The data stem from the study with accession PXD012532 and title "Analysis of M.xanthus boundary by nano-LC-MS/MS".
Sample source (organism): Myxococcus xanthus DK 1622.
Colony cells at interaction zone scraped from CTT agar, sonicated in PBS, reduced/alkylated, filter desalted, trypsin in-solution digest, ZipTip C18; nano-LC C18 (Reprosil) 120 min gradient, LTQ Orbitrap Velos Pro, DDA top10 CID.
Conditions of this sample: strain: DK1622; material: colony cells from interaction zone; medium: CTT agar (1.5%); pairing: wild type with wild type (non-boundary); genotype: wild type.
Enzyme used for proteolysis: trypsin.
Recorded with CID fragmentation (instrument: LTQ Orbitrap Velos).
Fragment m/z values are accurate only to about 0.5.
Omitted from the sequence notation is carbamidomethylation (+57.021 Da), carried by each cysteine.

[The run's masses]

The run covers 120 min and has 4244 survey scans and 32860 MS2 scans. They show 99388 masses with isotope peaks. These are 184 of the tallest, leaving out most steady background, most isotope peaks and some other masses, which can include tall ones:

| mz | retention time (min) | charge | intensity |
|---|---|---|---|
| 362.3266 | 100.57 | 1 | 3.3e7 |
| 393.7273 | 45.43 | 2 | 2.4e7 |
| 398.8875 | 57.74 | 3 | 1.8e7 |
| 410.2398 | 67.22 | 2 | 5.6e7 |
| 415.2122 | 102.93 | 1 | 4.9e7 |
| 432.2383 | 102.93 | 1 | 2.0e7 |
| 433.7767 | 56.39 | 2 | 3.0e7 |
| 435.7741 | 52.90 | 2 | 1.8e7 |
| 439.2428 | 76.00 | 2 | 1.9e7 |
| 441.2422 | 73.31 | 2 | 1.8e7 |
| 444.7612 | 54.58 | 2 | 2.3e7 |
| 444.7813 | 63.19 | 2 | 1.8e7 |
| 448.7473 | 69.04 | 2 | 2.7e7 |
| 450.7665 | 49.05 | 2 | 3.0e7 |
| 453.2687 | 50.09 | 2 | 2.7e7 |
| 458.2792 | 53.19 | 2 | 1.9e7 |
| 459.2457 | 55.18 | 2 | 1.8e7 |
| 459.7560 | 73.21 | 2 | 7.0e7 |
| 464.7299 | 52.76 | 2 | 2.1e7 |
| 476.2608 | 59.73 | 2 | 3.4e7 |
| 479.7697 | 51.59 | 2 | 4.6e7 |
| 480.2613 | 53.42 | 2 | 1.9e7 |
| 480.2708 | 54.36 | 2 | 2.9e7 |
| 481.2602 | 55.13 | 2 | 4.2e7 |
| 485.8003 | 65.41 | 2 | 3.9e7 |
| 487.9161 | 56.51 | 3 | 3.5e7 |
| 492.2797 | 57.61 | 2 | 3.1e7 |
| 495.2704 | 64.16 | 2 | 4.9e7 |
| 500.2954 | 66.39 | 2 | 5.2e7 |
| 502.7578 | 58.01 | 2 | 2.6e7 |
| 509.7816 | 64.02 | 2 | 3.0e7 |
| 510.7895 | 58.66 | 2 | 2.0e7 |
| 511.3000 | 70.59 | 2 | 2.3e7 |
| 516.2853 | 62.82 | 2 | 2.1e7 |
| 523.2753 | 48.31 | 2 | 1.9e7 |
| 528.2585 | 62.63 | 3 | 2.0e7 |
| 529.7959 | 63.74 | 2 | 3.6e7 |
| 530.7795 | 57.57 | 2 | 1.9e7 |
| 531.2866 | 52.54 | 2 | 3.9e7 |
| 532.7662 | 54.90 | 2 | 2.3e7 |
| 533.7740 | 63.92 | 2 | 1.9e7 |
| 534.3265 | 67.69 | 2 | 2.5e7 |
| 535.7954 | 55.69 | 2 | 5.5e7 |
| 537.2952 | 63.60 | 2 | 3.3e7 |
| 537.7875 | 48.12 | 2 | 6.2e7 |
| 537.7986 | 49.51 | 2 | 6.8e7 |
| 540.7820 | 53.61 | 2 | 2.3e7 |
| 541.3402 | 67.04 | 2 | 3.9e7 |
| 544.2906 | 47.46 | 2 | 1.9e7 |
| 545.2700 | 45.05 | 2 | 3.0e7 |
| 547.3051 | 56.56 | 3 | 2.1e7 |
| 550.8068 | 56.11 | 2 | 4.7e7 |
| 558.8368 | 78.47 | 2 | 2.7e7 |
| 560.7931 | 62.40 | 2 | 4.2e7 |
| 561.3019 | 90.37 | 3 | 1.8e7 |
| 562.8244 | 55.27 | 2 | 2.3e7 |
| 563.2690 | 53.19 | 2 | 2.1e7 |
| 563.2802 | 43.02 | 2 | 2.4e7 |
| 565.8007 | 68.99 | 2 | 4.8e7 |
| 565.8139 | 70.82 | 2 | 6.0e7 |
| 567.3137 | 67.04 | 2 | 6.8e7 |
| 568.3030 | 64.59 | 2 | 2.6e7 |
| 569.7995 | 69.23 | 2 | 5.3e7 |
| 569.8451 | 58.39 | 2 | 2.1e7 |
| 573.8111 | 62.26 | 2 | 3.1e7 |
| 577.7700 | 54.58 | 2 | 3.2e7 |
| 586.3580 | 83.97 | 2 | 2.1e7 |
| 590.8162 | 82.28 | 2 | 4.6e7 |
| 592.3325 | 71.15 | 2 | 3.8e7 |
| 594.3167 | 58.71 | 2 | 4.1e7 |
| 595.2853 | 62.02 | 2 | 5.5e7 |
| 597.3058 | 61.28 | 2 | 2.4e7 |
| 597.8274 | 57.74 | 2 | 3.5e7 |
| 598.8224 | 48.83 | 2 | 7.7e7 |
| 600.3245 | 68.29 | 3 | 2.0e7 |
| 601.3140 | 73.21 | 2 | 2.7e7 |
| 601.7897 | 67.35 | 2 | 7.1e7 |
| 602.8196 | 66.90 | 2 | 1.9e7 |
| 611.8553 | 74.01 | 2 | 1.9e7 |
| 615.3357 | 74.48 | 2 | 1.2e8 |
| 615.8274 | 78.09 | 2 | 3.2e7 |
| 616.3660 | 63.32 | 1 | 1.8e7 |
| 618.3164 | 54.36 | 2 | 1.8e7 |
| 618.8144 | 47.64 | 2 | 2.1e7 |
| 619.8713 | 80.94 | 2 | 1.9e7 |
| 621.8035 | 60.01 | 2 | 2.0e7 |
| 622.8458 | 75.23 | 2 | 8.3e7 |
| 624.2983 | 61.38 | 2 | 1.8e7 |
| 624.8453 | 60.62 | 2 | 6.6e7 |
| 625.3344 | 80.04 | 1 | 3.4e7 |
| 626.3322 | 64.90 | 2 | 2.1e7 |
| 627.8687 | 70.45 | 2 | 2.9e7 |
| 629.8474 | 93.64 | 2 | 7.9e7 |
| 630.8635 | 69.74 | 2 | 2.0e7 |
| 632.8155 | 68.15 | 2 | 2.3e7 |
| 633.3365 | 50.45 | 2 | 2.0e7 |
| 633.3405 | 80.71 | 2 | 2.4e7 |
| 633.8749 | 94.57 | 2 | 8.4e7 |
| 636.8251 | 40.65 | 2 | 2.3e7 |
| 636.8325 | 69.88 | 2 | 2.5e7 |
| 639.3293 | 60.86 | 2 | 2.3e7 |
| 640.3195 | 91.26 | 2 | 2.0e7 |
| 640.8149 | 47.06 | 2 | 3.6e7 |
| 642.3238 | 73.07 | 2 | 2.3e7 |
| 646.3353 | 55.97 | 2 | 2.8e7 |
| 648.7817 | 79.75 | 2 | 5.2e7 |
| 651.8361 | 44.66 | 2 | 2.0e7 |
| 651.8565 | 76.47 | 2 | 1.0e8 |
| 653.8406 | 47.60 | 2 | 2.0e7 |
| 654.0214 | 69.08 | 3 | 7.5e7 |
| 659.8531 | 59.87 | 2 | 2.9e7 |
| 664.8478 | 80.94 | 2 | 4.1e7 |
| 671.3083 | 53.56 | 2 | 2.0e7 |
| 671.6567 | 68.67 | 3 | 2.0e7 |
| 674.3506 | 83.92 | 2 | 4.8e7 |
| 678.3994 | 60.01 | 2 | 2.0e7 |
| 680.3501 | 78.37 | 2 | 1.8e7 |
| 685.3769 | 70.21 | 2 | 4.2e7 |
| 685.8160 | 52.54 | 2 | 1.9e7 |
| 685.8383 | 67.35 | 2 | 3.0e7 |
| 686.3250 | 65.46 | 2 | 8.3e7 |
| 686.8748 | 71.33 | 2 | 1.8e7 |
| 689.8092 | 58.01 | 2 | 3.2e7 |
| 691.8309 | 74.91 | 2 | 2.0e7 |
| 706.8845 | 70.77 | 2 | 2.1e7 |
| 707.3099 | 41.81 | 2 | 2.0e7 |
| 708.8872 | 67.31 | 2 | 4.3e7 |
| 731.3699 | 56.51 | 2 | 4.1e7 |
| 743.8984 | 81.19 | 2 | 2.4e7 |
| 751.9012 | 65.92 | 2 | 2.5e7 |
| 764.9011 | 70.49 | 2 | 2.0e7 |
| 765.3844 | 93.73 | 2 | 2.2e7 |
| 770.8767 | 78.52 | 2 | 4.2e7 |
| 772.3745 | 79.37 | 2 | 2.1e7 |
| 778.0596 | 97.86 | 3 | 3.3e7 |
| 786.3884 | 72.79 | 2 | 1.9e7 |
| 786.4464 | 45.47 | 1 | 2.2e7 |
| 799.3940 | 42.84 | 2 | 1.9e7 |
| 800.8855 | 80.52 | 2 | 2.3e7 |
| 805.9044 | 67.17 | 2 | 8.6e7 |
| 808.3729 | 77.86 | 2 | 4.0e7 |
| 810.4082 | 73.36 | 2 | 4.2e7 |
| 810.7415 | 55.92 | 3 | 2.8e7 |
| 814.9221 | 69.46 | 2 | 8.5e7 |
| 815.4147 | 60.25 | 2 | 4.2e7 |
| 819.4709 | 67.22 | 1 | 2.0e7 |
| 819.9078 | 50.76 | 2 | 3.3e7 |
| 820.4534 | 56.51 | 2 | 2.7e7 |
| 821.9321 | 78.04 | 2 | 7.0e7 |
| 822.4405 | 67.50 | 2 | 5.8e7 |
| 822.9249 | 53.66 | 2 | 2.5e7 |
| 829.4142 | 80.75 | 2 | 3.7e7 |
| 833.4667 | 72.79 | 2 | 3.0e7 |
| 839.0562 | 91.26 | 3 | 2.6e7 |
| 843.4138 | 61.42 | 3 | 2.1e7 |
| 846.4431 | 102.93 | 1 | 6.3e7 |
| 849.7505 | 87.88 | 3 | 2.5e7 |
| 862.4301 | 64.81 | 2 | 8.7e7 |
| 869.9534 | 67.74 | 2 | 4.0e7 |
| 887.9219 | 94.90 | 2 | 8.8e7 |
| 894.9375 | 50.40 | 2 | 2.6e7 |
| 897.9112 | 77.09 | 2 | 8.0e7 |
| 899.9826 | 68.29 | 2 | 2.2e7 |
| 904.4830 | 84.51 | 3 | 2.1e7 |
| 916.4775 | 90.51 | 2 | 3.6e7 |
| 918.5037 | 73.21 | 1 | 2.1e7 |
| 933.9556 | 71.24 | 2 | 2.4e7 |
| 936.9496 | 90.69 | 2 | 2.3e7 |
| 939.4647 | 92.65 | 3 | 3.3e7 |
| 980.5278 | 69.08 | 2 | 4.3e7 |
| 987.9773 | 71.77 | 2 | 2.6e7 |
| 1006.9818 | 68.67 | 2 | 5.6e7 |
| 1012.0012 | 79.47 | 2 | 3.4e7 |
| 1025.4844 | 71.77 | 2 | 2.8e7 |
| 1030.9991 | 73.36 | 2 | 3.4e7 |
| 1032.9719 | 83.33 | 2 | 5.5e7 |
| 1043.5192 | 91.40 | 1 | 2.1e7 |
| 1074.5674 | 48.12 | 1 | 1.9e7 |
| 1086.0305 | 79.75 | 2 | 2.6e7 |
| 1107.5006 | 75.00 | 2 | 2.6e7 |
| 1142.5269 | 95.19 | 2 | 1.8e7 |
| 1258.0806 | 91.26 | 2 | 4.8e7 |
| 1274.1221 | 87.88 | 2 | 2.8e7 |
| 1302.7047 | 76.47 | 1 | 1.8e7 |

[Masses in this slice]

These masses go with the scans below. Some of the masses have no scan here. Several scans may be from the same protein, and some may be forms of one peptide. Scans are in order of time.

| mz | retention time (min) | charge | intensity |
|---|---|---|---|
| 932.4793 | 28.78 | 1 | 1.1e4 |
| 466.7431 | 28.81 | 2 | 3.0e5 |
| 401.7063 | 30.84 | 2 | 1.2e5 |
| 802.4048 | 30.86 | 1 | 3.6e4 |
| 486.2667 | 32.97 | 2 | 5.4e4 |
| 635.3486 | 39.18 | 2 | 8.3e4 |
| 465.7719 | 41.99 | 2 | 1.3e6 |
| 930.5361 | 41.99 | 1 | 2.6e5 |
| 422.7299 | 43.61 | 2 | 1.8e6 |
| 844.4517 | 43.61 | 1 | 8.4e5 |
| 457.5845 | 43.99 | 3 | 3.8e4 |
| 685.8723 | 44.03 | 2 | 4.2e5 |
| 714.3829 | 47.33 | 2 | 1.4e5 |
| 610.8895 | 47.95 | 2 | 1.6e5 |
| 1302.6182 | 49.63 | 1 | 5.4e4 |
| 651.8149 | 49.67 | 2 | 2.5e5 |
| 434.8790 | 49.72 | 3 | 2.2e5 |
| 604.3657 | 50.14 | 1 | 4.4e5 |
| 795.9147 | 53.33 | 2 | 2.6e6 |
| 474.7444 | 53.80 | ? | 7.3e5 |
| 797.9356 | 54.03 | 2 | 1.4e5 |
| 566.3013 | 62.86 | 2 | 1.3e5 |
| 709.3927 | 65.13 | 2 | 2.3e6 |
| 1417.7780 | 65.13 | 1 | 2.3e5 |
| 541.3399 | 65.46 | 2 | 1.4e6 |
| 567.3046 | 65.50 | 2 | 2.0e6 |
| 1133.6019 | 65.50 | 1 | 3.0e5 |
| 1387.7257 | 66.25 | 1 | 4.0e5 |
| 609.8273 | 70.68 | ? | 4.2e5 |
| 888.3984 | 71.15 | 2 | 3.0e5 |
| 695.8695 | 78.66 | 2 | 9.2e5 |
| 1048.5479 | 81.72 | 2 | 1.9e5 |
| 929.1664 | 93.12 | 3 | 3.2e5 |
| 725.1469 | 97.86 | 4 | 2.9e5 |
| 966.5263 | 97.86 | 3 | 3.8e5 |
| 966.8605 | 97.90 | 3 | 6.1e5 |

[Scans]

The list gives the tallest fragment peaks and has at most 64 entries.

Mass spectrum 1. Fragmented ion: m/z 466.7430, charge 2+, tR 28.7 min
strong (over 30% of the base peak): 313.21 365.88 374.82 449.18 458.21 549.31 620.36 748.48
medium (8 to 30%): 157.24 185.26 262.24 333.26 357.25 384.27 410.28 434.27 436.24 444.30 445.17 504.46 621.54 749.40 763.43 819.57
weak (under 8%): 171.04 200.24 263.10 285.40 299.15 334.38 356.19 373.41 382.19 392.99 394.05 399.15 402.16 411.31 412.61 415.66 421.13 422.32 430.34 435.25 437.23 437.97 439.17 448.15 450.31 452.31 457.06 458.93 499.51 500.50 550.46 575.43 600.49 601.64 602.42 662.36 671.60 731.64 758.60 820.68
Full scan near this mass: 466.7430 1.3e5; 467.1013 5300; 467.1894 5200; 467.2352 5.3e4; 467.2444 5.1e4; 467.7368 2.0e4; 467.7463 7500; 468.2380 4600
Peptide: LAQADTASR, 0.99
Protein: Outer membrane efflux protein domain protein (MXAN_6487, Q1CYB4)
Peak labels: 157.24 (a2), 185.26 (b2), 262.24 (y2), 313.21 (b3), 333.26 (y3), 365.88 (y7-H2O²⁺), 374.82 (y7²⁺), 384.27 (b4), 410.28 (y8²⁺), 434.27 (y4), 435.25 (y4 13C), 458.21 (parent-H2O²⁺), 549.31 (y5), 550.46 (y5 13C), 600.49 (b6), 602.42 (y6-H2O), 620.36 (y6), 621.54 (y6 13C), 748.48 (y7), 749.40 (y7 13C), 819.57 (y8), 820.68 (y8 13C)

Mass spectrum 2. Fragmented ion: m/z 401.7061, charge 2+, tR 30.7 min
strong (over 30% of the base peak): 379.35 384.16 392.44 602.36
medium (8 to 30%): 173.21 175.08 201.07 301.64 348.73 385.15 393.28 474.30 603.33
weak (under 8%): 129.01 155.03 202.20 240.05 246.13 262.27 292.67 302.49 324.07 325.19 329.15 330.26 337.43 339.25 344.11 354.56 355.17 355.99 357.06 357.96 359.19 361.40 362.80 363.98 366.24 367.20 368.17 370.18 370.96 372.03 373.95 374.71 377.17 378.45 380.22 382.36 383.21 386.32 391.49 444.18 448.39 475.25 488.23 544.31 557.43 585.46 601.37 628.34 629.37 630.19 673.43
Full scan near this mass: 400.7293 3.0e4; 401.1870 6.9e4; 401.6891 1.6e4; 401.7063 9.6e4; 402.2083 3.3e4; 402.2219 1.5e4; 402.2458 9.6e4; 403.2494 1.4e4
Peptide: AEQDLAR, 0.98
Protein: Outer membrane efflux protein domain protein (MXAN_6487, Q1CYB4)
Peak labels: 173.21 (a2), 175.08 (y1), 201.07 (b2), 246.13 (y2), 301.64 (y5²⁺), 329.15 (b3), 359.19 (y3), 366.24 (y6²⁺), 392.44 (parent-H2O²⁺), 444.18 (b4), 474.30 (y4), 475.25 (y4 13C), 602.36 (y5), 603.33 (y5 13C), 628.34 (b6)

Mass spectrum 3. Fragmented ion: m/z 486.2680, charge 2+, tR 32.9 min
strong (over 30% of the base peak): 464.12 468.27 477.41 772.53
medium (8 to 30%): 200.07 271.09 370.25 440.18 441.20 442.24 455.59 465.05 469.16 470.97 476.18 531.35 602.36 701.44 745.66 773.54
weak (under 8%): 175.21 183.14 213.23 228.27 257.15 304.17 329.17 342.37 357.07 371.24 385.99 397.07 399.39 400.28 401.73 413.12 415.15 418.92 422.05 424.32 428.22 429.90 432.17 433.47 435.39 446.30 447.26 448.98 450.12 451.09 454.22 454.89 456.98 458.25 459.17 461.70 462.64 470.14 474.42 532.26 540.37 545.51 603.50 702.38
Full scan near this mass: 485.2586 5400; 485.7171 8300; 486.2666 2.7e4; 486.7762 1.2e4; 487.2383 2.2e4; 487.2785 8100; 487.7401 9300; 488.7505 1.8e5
Peptide: AQAVAVQER, 0.99
Protein: Outer membrane efflux protein domain protein (MXAN_6487, Q1CYB4)
Peak labels: 175.21 (y1), 183.14 (b2-NH3), 200.07 (b2), 271.09 (b3), 304.17 (y2), 370.25 (b4), 424.32 (b5-NH3), 432.17 (y3), 477.41 (parent-H2O²⁺), 531.35 (y4), 532.26 (y4 13C), 540.37 (b6), 602.36 (y5), 603.50 (y5 13C), 701.44 (y6), 702.38 (y6 13C), 772.53 (y7), 773.54 (y7 13C)

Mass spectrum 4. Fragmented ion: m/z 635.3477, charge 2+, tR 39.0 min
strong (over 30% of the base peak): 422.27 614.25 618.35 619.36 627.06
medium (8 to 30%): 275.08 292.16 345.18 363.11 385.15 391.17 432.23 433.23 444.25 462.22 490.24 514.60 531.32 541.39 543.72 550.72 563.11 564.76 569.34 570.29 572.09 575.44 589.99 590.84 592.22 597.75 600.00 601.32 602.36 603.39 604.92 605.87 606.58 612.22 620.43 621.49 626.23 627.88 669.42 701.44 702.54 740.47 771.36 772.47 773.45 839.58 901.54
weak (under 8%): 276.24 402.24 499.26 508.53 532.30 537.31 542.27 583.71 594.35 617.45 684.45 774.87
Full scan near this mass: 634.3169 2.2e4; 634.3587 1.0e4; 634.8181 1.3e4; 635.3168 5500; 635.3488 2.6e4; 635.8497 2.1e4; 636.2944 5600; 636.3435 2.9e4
Against scan 3, this peptide measures about 298.16 Da heavier. The peaks in common include that scan's y3, y4, y5, y6 and y7. Shifted by that mass: scan 3's b3 to 569.34 (b6 here).
Peptide: VAQAQAVAVQER, 0.80
Protein: Outer membrane efflux protein domain protein (MXAN_6487, Q1CYB4), if the peptide is right
Peak labels: 432.23 (y3), 531.32 (y4), 569.34 (b6), 602.36 (y5), 626.23 (parent-H2O²⁺), 684.45 (y6-NH3), 701.44 (y6), 772.47 (y7)

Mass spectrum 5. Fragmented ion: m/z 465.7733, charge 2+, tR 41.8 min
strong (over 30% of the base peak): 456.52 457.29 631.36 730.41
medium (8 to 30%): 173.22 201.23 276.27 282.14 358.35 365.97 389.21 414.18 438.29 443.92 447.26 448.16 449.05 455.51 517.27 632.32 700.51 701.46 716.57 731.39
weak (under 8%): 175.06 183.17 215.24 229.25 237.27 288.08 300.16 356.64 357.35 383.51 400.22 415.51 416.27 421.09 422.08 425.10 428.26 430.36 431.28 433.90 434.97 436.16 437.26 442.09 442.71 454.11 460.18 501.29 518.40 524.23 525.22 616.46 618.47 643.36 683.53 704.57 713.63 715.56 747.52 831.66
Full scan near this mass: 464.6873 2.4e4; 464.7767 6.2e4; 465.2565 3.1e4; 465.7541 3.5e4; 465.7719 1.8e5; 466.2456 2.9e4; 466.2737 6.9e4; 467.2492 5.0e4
Peptide: VTVNGAITR, 0.99
Protein: Outer membrane efflux protein domain protein (MXAN_6487, Q1CYB4)
Peak labels: 173.22 (a2), 175.06 (y1), 183.17 (b2-H2O), 201.23 (b2), 276.27 (y2), 282.14 (b3-H2O), 300.16 (b3), 365.97 (y7²⁺), 389.21 (y3), 414.18 (b4), 416.27 (y8²⁺), 456.52 (parent-H2O²⁺), 460.18 (y4), 517.27 (y5), 518.40 (y5 13C), 524.23 (b6-H2O), 631.36 (y6), 632.32 (y6 13C), 730.41 (y7), 731.39 (y7 13C)

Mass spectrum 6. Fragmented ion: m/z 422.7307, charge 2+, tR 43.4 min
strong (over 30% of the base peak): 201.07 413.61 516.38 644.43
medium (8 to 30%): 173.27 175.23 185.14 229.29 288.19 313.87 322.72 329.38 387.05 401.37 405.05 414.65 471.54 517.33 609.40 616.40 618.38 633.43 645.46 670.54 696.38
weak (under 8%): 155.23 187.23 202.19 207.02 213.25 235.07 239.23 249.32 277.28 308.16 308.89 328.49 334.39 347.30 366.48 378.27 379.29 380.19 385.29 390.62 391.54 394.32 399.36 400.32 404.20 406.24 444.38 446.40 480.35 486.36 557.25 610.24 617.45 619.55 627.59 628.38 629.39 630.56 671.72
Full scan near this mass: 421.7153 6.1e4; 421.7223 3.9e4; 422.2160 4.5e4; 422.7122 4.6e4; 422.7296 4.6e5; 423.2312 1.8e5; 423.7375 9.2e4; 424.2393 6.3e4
Peptide: AEQDLIR, 0.98
Protein: Outer membrane efflux protein domain protein (MXAN_6487, Q1CYB4)
Peak labels: 173.27 (a2), 175.23 (y1), 201.07 (b2), 288.19 (y2), 322.72 (y5²⁺), 329.38 (b3), 401.37 (y3), 413.61 (parent-H2O²⁺), 444.38 (b4), 516.38 (y4), 557.25 (b5), 644.43 (y5), 645.46 (y5 13C), 670.54 (b6), 671.72 (b6 13C)

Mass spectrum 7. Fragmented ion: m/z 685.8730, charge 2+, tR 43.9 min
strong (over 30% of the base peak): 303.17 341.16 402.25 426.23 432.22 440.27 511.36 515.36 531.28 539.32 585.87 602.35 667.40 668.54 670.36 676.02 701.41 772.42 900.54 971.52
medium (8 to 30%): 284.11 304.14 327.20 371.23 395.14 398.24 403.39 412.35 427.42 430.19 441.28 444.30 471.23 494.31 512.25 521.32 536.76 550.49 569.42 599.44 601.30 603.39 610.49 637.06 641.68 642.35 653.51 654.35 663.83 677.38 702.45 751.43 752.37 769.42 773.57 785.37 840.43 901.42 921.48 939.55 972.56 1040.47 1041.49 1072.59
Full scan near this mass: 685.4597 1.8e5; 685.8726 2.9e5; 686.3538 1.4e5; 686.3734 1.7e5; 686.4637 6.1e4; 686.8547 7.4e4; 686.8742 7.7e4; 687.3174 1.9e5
Relative to scan 3, this peptide measures about 399.21 Da heavier. Shared peaks include scan 3's y2, y3, y4, y5, y6 and y7. Moved by the same mass: scan 3's b2 to 599.44 (b6 here), b3 to 670.36 (b7 here), b4 to 769.42 (b8 here), b6 to 939.55 (b10 here).
Peptide: TVAQAQAVAVQER, 0.99
Protein: Outer membrane efflux protein domain protein (MXAN_6487, Q1CYB4)
Peak labels: 304.14 (y2), 432.22 (y3), 471.23 (b5), 531.28 (y4), 550.49 (y10²⁺), 585.87 (y11²⁺), 599.44 (b6), 602.35 (y5), 603.39 (y5 13C), 642.35 (a7), 670.36 (b7), 701.41 (y6), 702.45 (y6 13C), 751.43 (b8-H2O), 769.42 (b8), 772.42 (y7), 773.57 (y7 13C), 840.43 (b9), 900.54 (y8), 901.42 (y8 13C), 921.48 (b10-H2O), 939.55 (b10), 971.52 (y9), 972.56 (y9 13C)

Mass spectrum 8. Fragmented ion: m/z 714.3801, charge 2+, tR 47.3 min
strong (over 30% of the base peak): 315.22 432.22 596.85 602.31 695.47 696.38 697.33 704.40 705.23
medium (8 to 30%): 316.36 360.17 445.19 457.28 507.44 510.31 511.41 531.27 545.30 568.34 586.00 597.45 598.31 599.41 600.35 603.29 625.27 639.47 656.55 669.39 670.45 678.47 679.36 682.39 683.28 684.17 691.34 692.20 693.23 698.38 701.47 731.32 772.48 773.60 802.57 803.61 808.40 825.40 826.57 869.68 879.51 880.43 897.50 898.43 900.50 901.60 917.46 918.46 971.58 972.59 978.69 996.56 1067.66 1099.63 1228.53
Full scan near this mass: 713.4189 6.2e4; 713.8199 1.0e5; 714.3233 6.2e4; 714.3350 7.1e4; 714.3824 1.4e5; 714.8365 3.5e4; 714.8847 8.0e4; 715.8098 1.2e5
Against scan 7, this peptide measures about 57.01 Da heavier. The peaks in common include that scan's y3, y4, y5, y6, y7, y8, y9 and y11²⁺. Moved by the same mass: scan 7's b8 to 826.57 (b9 here), b9 to 897.50 (b10 here), b10 to 996.56 (b11 here).
Peptide: GTVAQAQAVAVQER, 0.99
Protein: Outer membrane efflux protein domain protein (MXAN_6487, Q1CYB4)
Peak labels: 432.22 (y3), 457.28 (b5), 510.31 (b6-H2O), 531.27 (y4), 586.00 (y11²⁺), 602.31 (y5), 603.29 (y5 13C), 701.47 (y6), 705.23 (parent-H2O²⁺), 772.48 (y7), 773.60 (y7 13C), 808.40 (b9-H2O), 826.57 (b9), 879.51 (b10-H2O), 897.50 (b10), 898.43 (b10 13C), 900.50 (y8), 901.60 (y8 13C), 971.58 (y9), 972.59 (y9 13C), 996.56 (b11), 1099.63 (y10)

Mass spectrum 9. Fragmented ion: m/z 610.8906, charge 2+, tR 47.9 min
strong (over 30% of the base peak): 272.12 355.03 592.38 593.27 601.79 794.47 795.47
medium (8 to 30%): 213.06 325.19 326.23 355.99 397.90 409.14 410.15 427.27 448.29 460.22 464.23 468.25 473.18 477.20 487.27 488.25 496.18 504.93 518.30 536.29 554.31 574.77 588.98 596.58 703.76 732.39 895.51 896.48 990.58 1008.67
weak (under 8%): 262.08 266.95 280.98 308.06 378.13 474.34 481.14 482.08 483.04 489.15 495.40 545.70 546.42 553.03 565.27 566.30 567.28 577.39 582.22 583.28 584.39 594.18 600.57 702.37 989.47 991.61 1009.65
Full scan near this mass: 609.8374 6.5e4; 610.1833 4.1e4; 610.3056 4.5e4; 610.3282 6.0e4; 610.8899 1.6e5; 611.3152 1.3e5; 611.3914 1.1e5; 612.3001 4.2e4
Peptide: IVLTPTKPVPR, 0.99
Protein: Methyltransferase type 11 domain-containing protein (MXAN_4369, Q1D481)
Peak labels: 213.06 (b2), 272.12 (y2), 326.23 (b3), 397.90 (y7²⁺), 427.27 (b4), 448.29 (y8²⁺), 468.25 (y4), 504.93 (y9²⁺), 554.31 (y10²⁺), 601.79 (parent-H2O²⁺), 794.47 (y7), 795.47 (y7 13C), 895.51 (y8), 896.48 (y8 13C), 990.58 (y9-H2O), 1008.67 (y9), 1009.65 (y9 13C)

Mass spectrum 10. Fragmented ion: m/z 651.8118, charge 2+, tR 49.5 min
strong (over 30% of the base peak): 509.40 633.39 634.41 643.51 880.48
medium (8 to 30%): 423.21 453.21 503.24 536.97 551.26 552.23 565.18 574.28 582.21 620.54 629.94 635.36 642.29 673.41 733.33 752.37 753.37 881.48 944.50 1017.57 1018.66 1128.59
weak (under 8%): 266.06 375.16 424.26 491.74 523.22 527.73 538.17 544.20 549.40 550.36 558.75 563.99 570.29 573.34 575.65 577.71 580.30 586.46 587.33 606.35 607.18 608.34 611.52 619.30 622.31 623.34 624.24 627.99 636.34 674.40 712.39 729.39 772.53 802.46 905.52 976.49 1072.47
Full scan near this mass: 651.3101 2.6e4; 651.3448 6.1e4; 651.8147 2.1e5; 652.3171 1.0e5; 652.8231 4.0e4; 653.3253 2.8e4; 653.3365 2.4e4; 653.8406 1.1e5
Peptide: WVHQVAEYDR, 0.99
Protein: L-lysine 2,3-aminomutase (MXAN_4699, Q1D3A8)
Peak labels: 423.21 (b3), 453.21 (y3), 509.40 (y8²⁺), 523.22 (a4), 551.26 (b4), 558.75 (y9²⁺), 565.18 (y4-NH3), 582.21 (y4), 622.31 (a5), 633.39 (b5-NH3), 752.37 (y6), 753.37 (y6 13C), 880.48 (y7), 881.48 (y7 13C), 1017.57 (y8), 1018.66 (y8 13C), 1128.59 (b9)

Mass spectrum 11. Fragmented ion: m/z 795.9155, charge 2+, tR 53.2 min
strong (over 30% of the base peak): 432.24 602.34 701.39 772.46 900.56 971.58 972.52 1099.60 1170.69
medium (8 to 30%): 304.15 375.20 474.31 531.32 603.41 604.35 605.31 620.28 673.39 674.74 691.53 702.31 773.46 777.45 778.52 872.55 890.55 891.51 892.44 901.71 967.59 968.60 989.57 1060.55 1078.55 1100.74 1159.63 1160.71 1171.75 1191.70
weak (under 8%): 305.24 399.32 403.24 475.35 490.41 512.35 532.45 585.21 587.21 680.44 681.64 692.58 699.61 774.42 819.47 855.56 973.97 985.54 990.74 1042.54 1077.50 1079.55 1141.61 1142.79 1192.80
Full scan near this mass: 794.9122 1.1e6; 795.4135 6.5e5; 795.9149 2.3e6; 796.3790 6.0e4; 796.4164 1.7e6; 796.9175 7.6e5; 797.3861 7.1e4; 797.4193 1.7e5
Against scan 8, this peptide measures about 163.07 Da heavier. Shared peaks include scan 8's y3, y4, y5, y6, y7, y8, y9 and y10. Shifted by that mass: scan 8's b5 to 620.28 (b6 here), b9 to 989.57 (b10 here), b10 to 1060.55 (b11 here), b11 to 1159.63 (b12 here).
Peptide: YGTVAQAQAVAVQER, 0.99
Protein: Outer membrane efflux protein domain protein (MXAN_6487, Q1CYB4)
Peak labels: 304.15 (y2 or b3-H2O), 403.24 (b4-H2O), 432.24 (y3), 474.31 (b5-H2O), 531.32 (y4), 532.45 (y4 13C), 602.34 (y5), 603.41 (y5 13C), 620.28 (b6), 673.39 (b7-H2O), 701.39 (y6), 702.31 (y6 13C), 772.46 (y7), 773.46 (y7 13C), 819.47 (b8), 890.55 (b9), 900.56 (y8), 901.71 (y8 13C), 971.58 (y9), 972.52 (y9 13C), 989.57 (b10), 990.74 (b10 13C), 1042.54 (b11-H2O), 1060.55 (b11), 1099.60 (y10), 1100.74 (y10 13C), 1141.61 (b12-H2O), 1159.63 (b12), 1160.71 (b12 13C), 1170.69 (y11), 1171.75 (y11 13C)

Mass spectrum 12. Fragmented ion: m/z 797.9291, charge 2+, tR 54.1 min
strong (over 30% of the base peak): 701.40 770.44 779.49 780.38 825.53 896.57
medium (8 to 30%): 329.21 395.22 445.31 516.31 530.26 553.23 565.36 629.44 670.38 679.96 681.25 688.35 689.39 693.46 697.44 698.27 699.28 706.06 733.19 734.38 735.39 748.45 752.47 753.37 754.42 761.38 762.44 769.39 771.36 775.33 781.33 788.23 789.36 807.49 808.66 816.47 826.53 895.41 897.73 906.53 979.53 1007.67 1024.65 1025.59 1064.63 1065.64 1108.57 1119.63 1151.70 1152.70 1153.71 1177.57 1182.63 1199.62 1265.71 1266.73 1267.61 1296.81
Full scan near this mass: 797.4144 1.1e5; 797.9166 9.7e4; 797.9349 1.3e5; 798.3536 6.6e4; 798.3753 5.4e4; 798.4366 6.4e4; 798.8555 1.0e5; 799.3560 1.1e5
Peptide: LAGSGGQQAPVLAAAGAR, 0.99
Protein: Methyltransferase type 11 domain-containing protein (MXAN_4369, Q1D481)
Peak labels: 329.21 (b4), 445.31 (y5), 516.31 (y6), 553.23 (b7-H2O), 629.44 (y7), 706.06 (y16²⁺), 752.47 (b9-H2O), 753.37 (b9-NH3), 754.42 (b9-NH3 13C), 770.44 (b9), 771.36 (b9 13C), 825.53 (y9), 826.53 (y9 13C), 896.57 (y10), 897.73 (y10 13C), 1024.65 (y11), 1025.59 (y11 13C), 1152.70 (y12), 1153.71 (y12 13C), 1266.73 (y14), 1267.61 (y14 13C)

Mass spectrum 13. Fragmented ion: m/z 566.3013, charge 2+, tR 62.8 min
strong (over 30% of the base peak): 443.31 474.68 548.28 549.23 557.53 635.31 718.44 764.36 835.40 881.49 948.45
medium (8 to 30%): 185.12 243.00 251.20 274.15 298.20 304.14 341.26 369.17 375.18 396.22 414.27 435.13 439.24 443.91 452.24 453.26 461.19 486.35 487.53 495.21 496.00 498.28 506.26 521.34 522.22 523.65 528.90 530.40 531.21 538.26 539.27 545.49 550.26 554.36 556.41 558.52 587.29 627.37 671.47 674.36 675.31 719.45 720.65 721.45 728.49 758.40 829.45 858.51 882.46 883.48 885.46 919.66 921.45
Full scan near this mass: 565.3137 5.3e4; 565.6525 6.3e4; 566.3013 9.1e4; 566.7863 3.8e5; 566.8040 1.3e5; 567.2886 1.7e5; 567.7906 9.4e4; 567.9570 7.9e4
Peptide: HLYPFAEVR, 0.45
Protein: Membrane protein (MXAN_5807, Q1D079), if the peptide is right
Peak labels: 251.20 (b2), 274.15 (y2), 396.22 (b3-H2O), 414.27 (b3), 557.53 (parent-H2O²⁺), 718.44 (y6), 719.45 (y6 13C), 858.51 (b7), 881.49 (y7), 882.46 (y7 13C)

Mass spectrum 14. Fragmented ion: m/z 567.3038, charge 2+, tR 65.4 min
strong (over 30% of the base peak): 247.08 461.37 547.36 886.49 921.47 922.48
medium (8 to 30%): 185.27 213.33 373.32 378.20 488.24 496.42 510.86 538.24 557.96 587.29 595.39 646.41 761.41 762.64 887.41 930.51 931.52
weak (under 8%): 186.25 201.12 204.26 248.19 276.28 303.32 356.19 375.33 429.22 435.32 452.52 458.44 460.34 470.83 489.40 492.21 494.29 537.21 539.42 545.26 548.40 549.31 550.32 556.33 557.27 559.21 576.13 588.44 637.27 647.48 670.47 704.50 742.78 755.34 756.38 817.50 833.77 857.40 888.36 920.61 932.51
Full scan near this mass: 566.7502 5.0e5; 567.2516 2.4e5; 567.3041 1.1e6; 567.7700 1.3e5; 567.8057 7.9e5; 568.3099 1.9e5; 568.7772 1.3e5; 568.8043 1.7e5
Peptide: IVCDVPFVGK, 0.99
Protein: L-lysine 2,3-aminomutase (MXAN_4699, Q1D3A8)
Peak labels: 185.27 (a2), 204.26 (y2), 213.33 (b2), 303.32 (y3), 373.32 (b3), 460.34 (a4), 461.37 (y8²⁺), 488.24 (b4), 489.40 (b4 13C), 510.86 (y9²⁺), 547.36 (y5), 548.40 (y5 13C), 587.29 (b5), 588.44 (b5 13C), 646.41 (y6), 647.48 (y6 13C), 761.41 (y7), 921.47 (y8), 922.48 (y8 13C), 930.51 (b8)

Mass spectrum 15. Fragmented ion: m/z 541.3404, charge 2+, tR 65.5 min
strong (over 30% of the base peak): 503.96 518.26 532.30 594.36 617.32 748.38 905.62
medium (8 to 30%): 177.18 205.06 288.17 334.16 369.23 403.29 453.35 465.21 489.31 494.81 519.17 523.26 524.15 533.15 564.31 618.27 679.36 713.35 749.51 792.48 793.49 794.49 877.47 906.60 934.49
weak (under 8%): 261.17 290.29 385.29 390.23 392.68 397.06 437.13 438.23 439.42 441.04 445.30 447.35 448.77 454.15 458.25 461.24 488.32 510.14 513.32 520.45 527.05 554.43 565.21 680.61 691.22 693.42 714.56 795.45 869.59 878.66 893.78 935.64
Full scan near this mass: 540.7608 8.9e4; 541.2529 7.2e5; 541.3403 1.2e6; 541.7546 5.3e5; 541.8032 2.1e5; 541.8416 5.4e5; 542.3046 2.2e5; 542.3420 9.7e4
Peptide: VLRPGGVLLTG, 0.99
Protein: Methyltransferase type 11 domain-containing protein (MXAN_4369, Q1D481)
Peak labels: 177.18 (y2), 290.29 (y3), 369.23 (b3), 385.29 (y4-H2O), 403.29 (y4), 438.23 (a4), 453.35 (b9²⁺), 503.96 (b10²⁺), 523.26 (b5), 532.30 (parent-H2O²⁺), 679.36 (b7), 713.35 (y8), 792.48 (b8), 793.49 (b8 13C), 869.59 (y9), 905.62 (b9), 906.60 (b9 13C)

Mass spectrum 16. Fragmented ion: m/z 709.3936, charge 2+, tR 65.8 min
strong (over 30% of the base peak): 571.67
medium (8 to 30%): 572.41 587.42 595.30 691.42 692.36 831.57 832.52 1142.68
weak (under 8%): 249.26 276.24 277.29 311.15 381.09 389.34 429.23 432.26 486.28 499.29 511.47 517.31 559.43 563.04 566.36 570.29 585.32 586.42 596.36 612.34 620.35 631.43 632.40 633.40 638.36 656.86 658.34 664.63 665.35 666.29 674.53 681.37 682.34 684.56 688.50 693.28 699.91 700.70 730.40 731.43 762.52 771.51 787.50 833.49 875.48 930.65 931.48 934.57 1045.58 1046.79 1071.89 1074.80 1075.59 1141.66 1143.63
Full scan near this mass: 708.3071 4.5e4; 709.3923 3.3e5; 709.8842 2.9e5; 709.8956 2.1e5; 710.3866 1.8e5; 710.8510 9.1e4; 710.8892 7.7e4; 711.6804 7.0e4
Relative to scan 5, this peptide measures about 487.24 Da heavier. The peaks in common include scan 5's y2, y3, y5, y6 and y7. Shifted by that mass: scan 5's b2 to 688.50 (b6 here), b3 to 787.50 (b7 here).
Peptide: YLPNVTVNGAITR, 0.99
Protein: Outer membrane efflux protein domain protein (MXAN_6487, Q1CYB4)
Peak labels: 249.26 (a2), 276.24 (y2), 389.34 (y3), 517.31 (y5), 571.67 (y11²⁺), 587.42 (b5), 631.43 (y6), 688.50 (b6), 730.40 (y7), 787.50 (b7), 831.57 (y8), 1141.66 (y11), 1142.68 (b11), 1143.63 (b11 13C)

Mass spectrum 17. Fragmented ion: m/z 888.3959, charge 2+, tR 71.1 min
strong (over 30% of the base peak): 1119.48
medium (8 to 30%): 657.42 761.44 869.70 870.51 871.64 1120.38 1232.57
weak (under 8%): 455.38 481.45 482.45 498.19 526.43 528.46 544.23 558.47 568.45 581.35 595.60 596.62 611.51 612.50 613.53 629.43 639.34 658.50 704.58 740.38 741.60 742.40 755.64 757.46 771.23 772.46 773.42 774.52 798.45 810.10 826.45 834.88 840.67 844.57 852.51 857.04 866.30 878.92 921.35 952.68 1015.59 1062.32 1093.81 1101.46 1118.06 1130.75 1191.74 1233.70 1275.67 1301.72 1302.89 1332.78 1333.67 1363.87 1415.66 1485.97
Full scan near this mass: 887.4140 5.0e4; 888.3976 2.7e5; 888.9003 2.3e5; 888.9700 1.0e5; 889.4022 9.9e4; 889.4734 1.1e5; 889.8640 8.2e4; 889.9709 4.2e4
Peptide: VLAEMLPTCPQYCGH, 0.85
Protein: L-lysine 2,3-aminomutase (MXAN_4699, Q1D3A8)
Peak labels: 526.43 (b5-H2O), 544.23 (b5), 629.43 (a6), 639.34 (b6-H2O), 657.42 (b6), 658.50 (b6 13C), 761.44 (y6), 921.35 (y7), 1015.59 (b9), 1101.46 (y9-H2O), 1119.48 (y9), 1120.38 (y9 13C), 1232.57 (y10), 1233.70 (y10 13C)

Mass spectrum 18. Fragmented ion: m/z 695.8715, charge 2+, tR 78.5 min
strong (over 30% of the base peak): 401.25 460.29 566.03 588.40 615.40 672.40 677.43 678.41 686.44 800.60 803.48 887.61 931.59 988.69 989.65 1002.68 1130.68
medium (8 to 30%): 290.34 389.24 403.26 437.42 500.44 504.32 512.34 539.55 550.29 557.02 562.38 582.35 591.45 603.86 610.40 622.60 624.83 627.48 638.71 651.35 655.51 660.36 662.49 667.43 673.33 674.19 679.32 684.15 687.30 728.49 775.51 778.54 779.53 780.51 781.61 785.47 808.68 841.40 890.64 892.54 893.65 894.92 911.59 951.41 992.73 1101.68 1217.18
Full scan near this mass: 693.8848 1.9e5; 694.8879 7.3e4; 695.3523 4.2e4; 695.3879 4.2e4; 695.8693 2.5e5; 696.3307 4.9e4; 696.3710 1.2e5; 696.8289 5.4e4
Peptide: FLQDSVLQGLDR, 0.99
Protein: L-lysine 2,3-aminomutase (MXAN_4699, Q1D3A8)
Peak labels: 290.34 (y2), 389.24 (b3), 403.26 (y3), 460.29 (y4), 504.32 (b4), 566.03 (y10²⁺), 588.40 (y5), 591.45 (b5), 622.60 (y11²⁺), 662.49 (a6), 672.40 (b6-H2O), 673.33 (b6-H2O 13C), 686.44 (parent-H2O²⁺), 775.51 (a7), 785.47 (b7-H2O), 800.60 (y7), 803.48 (b7), 887.61 (y8), 931.59 (b8), 988.69 (b9), 1002.68 (y9), 1101.68 (b10), 1130.68 (y10)

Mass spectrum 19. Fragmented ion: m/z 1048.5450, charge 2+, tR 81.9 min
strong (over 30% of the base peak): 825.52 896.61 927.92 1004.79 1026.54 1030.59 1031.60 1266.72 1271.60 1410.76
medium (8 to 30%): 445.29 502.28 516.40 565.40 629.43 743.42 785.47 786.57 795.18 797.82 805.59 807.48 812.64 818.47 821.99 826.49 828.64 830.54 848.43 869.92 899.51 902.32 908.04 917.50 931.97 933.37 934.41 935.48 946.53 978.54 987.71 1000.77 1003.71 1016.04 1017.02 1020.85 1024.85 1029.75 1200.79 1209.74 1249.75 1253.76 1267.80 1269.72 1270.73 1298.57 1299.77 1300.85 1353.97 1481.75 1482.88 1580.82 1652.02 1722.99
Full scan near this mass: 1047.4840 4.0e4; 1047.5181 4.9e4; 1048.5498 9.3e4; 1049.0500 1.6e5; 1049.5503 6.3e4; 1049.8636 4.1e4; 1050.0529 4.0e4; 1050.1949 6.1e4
Compared with scan 12, this peptide measures about 501.23 Da heavier. Recurring here: scan 12's y5, y6, y7, y9, y10 and y14. Moved by the same mass: that scan's b4 to 830.54 (b8 here), b9 to 1271.60 (b13 here).
Peptide: DILCLAGSGGQQAPVLAAAGAR, 0.99
Protein: Methyltransferase type 11 domain-containing protein (MXAN_4369, Q1D481)
Peak labels: 445.29 (y5), 502.28 (b4), 516.40 (y6), 629.43 (y7), 743.42 (b7), 807.48 (y9-H2O), 825.52 (y9), 826.49 (y9 13C), 830.54 (b8), 896.61 (y10), 1209.74 (y13), 1249.75 (y14-NH3), 1266.72 (y14), 1267.80 (y14 13C), 1271.60 (b13), 1410.76 (y16), 1481.75 (y17), 1482.88 (y17 13C), 1580.82 (b16), 1652.02 (b17), 1722.99 (b18)

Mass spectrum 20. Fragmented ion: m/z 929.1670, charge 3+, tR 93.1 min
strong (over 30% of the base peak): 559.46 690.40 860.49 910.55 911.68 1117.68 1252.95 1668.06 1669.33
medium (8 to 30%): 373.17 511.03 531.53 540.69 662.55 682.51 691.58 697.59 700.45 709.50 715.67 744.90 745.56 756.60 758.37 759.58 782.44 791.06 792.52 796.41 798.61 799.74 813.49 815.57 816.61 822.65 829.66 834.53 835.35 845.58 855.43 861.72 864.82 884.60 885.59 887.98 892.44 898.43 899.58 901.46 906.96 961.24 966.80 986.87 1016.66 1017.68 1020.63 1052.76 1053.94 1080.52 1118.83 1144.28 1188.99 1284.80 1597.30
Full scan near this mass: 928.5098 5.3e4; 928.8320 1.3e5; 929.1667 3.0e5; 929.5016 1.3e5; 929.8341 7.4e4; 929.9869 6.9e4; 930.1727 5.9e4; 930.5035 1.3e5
Peptide: VLATLLALDDPNFDVAPPPEPQVPEK, 0.90
Protein: Outer membrane efflux protein domain protein (MXAN_6487, Q1CYB4) (or a close relative)
Peak labels: 373.17 (y3), 511.03 (y9²⁺), 559.46 (y10²⁺), 682.51 (b7), 697.59 (y6), 910.55 (b9), 1020.63 (y9), 1052.76 (y19²⁺), 1117.68 (y10), 1118.83 (y10 13C)

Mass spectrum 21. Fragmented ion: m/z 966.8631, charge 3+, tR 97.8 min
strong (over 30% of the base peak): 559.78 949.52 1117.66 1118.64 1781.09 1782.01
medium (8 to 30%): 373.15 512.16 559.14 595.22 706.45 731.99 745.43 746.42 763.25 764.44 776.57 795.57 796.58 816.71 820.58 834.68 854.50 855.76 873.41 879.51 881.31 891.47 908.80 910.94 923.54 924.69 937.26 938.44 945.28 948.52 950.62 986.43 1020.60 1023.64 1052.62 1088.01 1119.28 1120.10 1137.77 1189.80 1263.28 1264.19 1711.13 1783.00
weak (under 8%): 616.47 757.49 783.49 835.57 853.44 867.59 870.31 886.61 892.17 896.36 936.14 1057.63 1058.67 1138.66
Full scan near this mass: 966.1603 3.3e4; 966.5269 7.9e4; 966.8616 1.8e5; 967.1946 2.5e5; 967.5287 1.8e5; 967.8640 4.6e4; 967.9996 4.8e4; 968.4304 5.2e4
Against scan 20, this peptide measures about 113.09 Da heavier. The peaks in common include scan 20's y3, y9, y10, y10²⁺ and y19²⁺. Moved by the same mass: that scan's b7 to 795.57 (b8 here), b9 to 1023.64 (b10 here).
Peptide: LVLATLLALDDPNFDVAPPPEPQVPEK, 0.90
Protein: Outer membrane efflux protein domain protein (MXAN_6487, Q1CYB4) (or a close relative)
Peak labels: 373.15 (y3), 559.78 (y10²⁺), 706.45 (b7-H2O), 795.57 (b8), 881.31 (y16²⁺), 891.47 (b17²⁺), 908.80 (b9), 923.54 (y8), 924.69 (y8 13C), 938.44 (y17²⁺), 1020.60 (y9), 1023.64 (b10), 1052.62 (y19²⁺), 1088.01 (y20²⁺), 1117.66 (y10), 1118.64 (y10 13C), 1711.13 (b16)

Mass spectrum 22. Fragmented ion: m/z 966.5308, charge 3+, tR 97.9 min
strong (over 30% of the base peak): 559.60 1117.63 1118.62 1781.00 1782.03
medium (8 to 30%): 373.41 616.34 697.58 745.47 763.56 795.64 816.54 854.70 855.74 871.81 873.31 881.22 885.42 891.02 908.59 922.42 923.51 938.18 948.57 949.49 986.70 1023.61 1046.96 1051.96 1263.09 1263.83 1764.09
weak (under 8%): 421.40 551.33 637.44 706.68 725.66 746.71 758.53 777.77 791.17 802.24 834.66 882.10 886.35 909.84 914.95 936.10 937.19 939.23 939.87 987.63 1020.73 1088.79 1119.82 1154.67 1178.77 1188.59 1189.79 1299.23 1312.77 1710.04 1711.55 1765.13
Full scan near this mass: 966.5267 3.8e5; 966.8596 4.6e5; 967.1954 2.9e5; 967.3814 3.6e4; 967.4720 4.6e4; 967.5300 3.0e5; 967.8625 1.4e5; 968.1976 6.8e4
Peptide: LVLATLLALDNPNFDVAPPPEPQVPEK, 0.90
Protein: Outer membrane efflux protein domain protein (MXAN_6487, Q1CYB4)
Peak labels: 373.41 (y3), 559.60 (y10²⁺), 697.58 (y6), 795.64 (b8), 855.74 (b16²⁺), 881.22 (y16²⁺), 891.02 (b17²⁺), 908.59 (b9), 923.51 (y8), 938.18 (y17²⁺), 939.87 (b18²⁺), 986.70 (y18-H2O²⁺), 1020.73 (y9), 1023.61 (b10), 1051.96 (y19²⁺), 1117.63 (y10), 1118.62 (y10 13C), 1188.59 (y11), 1263.09 (b24²⁺), 1710.04 (b16), 1781.00 (b17), 1782.03 (b17 13C)

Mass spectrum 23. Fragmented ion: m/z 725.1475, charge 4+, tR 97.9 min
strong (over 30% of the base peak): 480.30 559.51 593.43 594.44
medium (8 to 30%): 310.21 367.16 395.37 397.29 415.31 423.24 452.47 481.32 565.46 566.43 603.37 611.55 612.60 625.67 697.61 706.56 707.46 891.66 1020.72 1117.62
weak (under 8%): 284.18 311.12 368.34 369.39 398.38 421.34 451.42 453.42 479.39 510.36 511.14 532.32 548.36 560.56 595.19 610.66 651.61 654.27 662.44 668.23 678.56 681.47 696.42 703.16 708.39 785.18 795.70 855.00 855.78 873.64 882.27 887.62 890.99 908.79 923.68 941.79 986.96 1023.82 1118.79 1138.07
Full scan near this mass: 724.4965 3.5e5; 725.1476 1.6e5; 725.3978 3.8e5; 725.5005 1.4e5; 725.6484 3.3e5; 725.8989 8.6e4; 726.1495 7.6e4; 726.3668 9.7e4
Same neutral mass as scan 22, in a different charge state and at about the same time. Shared peaks include that scan's b9, b10, b16²⁺, y6, y8, y9, y10 and y10²⁺.
Peptide: LVLATLLALDNPNFDVAPPPEPQVPEK, 0.90
Protein: Outer membrane efflux protein domain protein (MXAN_6487, Q1CYB4)
Peak labels: 397.29 (b4), 480.30 (b5-H2O), 481.32 (b5-H2O 13C), 559.51 (y10²⁺), 593.43 (b6-H2O), 594.44 (b6-H2O 13C), 611.55 (b6), 612.60 (b6 13C), 697.61 (y6), 706.56 (b7-H2O), 795.70 (b8), 855.78 (b16²⁺), 908.79 (b9), 923.68 (y8), 1020.72 (y9), 1023.82 (b10), 1117.62 (y10), 1118.79 (y10 13C)

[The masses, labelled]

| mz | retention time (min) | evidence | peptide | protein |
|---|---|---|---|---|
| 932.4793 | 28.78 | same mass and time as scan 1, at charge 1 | LAQADTASR | Outer membrane efflux protein domain protein (Q1CYB4) |
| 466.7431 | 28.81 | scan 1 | LAQADTASR | Outer membrane efflux protein domain protein (Q1CYB4) |
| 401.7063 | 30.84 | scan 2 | AEQDLAR | Outer membrane efflux protein domain protein (Q1CYB4) |
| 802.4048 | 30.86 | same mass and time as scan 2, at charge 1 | AEQDLAR | Outer membrane efflux protein domain protein (Q1CYB4) |
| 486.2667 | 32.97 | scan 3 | AQAVAVQER | Outer membrane efflux protein domain protein (Q1CYB4) |
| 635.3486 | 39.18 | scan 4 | VAQAQAVAVQER (uncertain) | Outer membrane efflux protein domain protein (Q1CYB4), if the peptide is right |
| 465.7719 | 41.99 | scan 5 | VTVNGAITR | Outer membrane efflux protein domain protein (Q1CYB4) |
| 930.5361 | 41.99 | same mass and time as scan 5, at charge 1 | VTVNGAITR | Outer membrane efflux protein domain protein (Q1CYB4) |
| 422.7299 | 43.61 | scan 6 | AEQDLIR | Outer membrane efflux protein domain protein (Q1CYB4) |
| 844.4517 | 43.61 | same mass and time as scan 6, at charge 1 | AEQDLIR | Outer membrane efflux protein domain protein (Q1CYB4) |
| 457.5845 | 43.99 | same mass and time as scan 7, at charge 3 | TVAQAQAVAVQER | Outer membrane efflux protein domain protein (Q1CYB4) |
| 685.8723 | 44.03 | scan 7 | TVAQAQAVAVQER | Outer membrane efflux protein domain protein (Q1CYB4) |
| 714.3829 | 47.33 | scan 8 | GTVAQAQAVAVQER | Outer membrane efflux protein domain protein (Q1CYB4) |
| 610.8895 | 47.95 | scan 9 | IVLTPTKPVPR | Methyltransferase type 11 domain-containing protein (Q1D481) |
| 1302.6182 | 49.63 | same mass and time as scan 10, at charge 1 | WVHQVAEYDR | L-lysine 2,3-aminomutase (Q1D3A8) |
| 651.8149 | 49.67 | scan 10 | WVHQVAEYDR | L-lysine 2,3-aminomutase (Q1D3A8) |
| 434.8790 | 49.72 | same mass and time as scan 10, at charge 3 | WVHQVAEYDR | L-lysine 2,3-aminomutase (Q1D3A8) |
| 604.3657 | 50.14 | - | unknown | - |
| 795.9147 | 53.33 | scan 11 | YGTVAQAQAVAVQER | Outer membrane efflux protein domain protein (Q1CYB4) |
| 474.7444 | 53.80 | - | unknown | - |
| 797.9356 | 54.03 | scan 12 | LAGSGGQQAPVLAAAGAR | Methyltransferase type 11 domain-containing protein (Q1D481) |
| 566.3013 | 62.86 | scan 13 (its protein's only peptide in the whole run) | HLYPFAEVR (only a guess) | Membrane protein (Q1D079), if the peptide is right (rests on one peptide) |
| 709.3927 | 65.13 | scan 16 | YLPNVTVNGAITR | Outer membrane efflux protein domain protein (Q1CYB4) |
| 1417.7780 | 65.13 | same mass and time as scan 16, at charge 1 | YLPNVTVNGAITR | Outer membrane efflux protein domain protein (Q1CYB4) |
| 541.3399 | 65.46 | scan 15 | VLRPGGVLLTG | Methyltransferase type 11 domain-containing protein (Q1D481) |
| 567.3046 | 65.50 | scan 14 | IVCDVPFVGK | L-lysine 2,3-aminomutase (Q1D3A8) |
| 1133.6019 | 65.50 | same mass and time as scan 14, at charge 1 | IVCDVPFVGK | L-lysine 2,3-aminomutase (Q1D3A8) |
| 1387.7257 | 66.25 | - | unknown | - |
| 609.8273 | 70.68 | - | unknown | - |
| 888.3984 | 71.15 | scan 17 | VLAEMLPTCPQYCGH | L-lysine 2,3-aminomutase (Q1D3A8) |
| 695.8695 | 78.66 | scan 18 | FLQDSVLQGLDR | L-lysine 2,3-aminomutase (Q1D3A8) |
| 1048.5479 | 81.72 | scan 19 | DILCLAGSGGQQAPVLAAAGAR | Methyltransferase type 11 domain-containing protein (Q1D481) |
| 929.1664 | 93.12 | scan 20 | VLATLLALDDPNFDVAPPPEPQVPEK | Outer membrane efflux protein domain protein (Q1CYB4) (or a close relative) |
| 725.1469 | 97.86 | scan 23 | LVLATLLALDNPNFDVAPPPEPQVPEK | Outer membrane efflux protein domain protein (Q1CYB4) |
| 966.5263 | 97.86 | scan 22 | LVLATLLALDNPNFDVAPPPEPQVPEK | Outer membrane efflux protein domain protein (Q1CYB4) |
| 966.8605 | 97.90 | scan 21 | LVLATLLALDDPNFDVAPPPEPQVPEK | Outer membrane efflux protein domain protein (Q1CYB4) (or a close relative) |

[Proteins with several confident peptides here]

- Scans 1, 2, 3, 5, 6, 7, 8, 11, 16, 20, 21, 22 and 23: 12 peptides of Outer membrane efflux protein domain protein (MXAN_6487, Q1CYB4). These scans cover residues 44-52, 58-70, 144-158, 187-200 and 210-236 of its 467 residues. 2 of the peptides could also come from a close relative. Scan 4 may belong here too.
- Scans 9, 12, 15 and 19: 4 peptides of Methyltransferase type 11 domain-containing protein (MXAN_4369, Q1D481). These scans cover residues 44-54, 64-85 and 153-163 of its 263 residues.
- Scans 10, 14, 17 and 18: 4 peptides of L-lysine 2,3-aminomutase (MXAN_4699, Q1D3A8). These scans cover residues 156-170, 258-269, 385-394 and 396-405 of its 456 residues.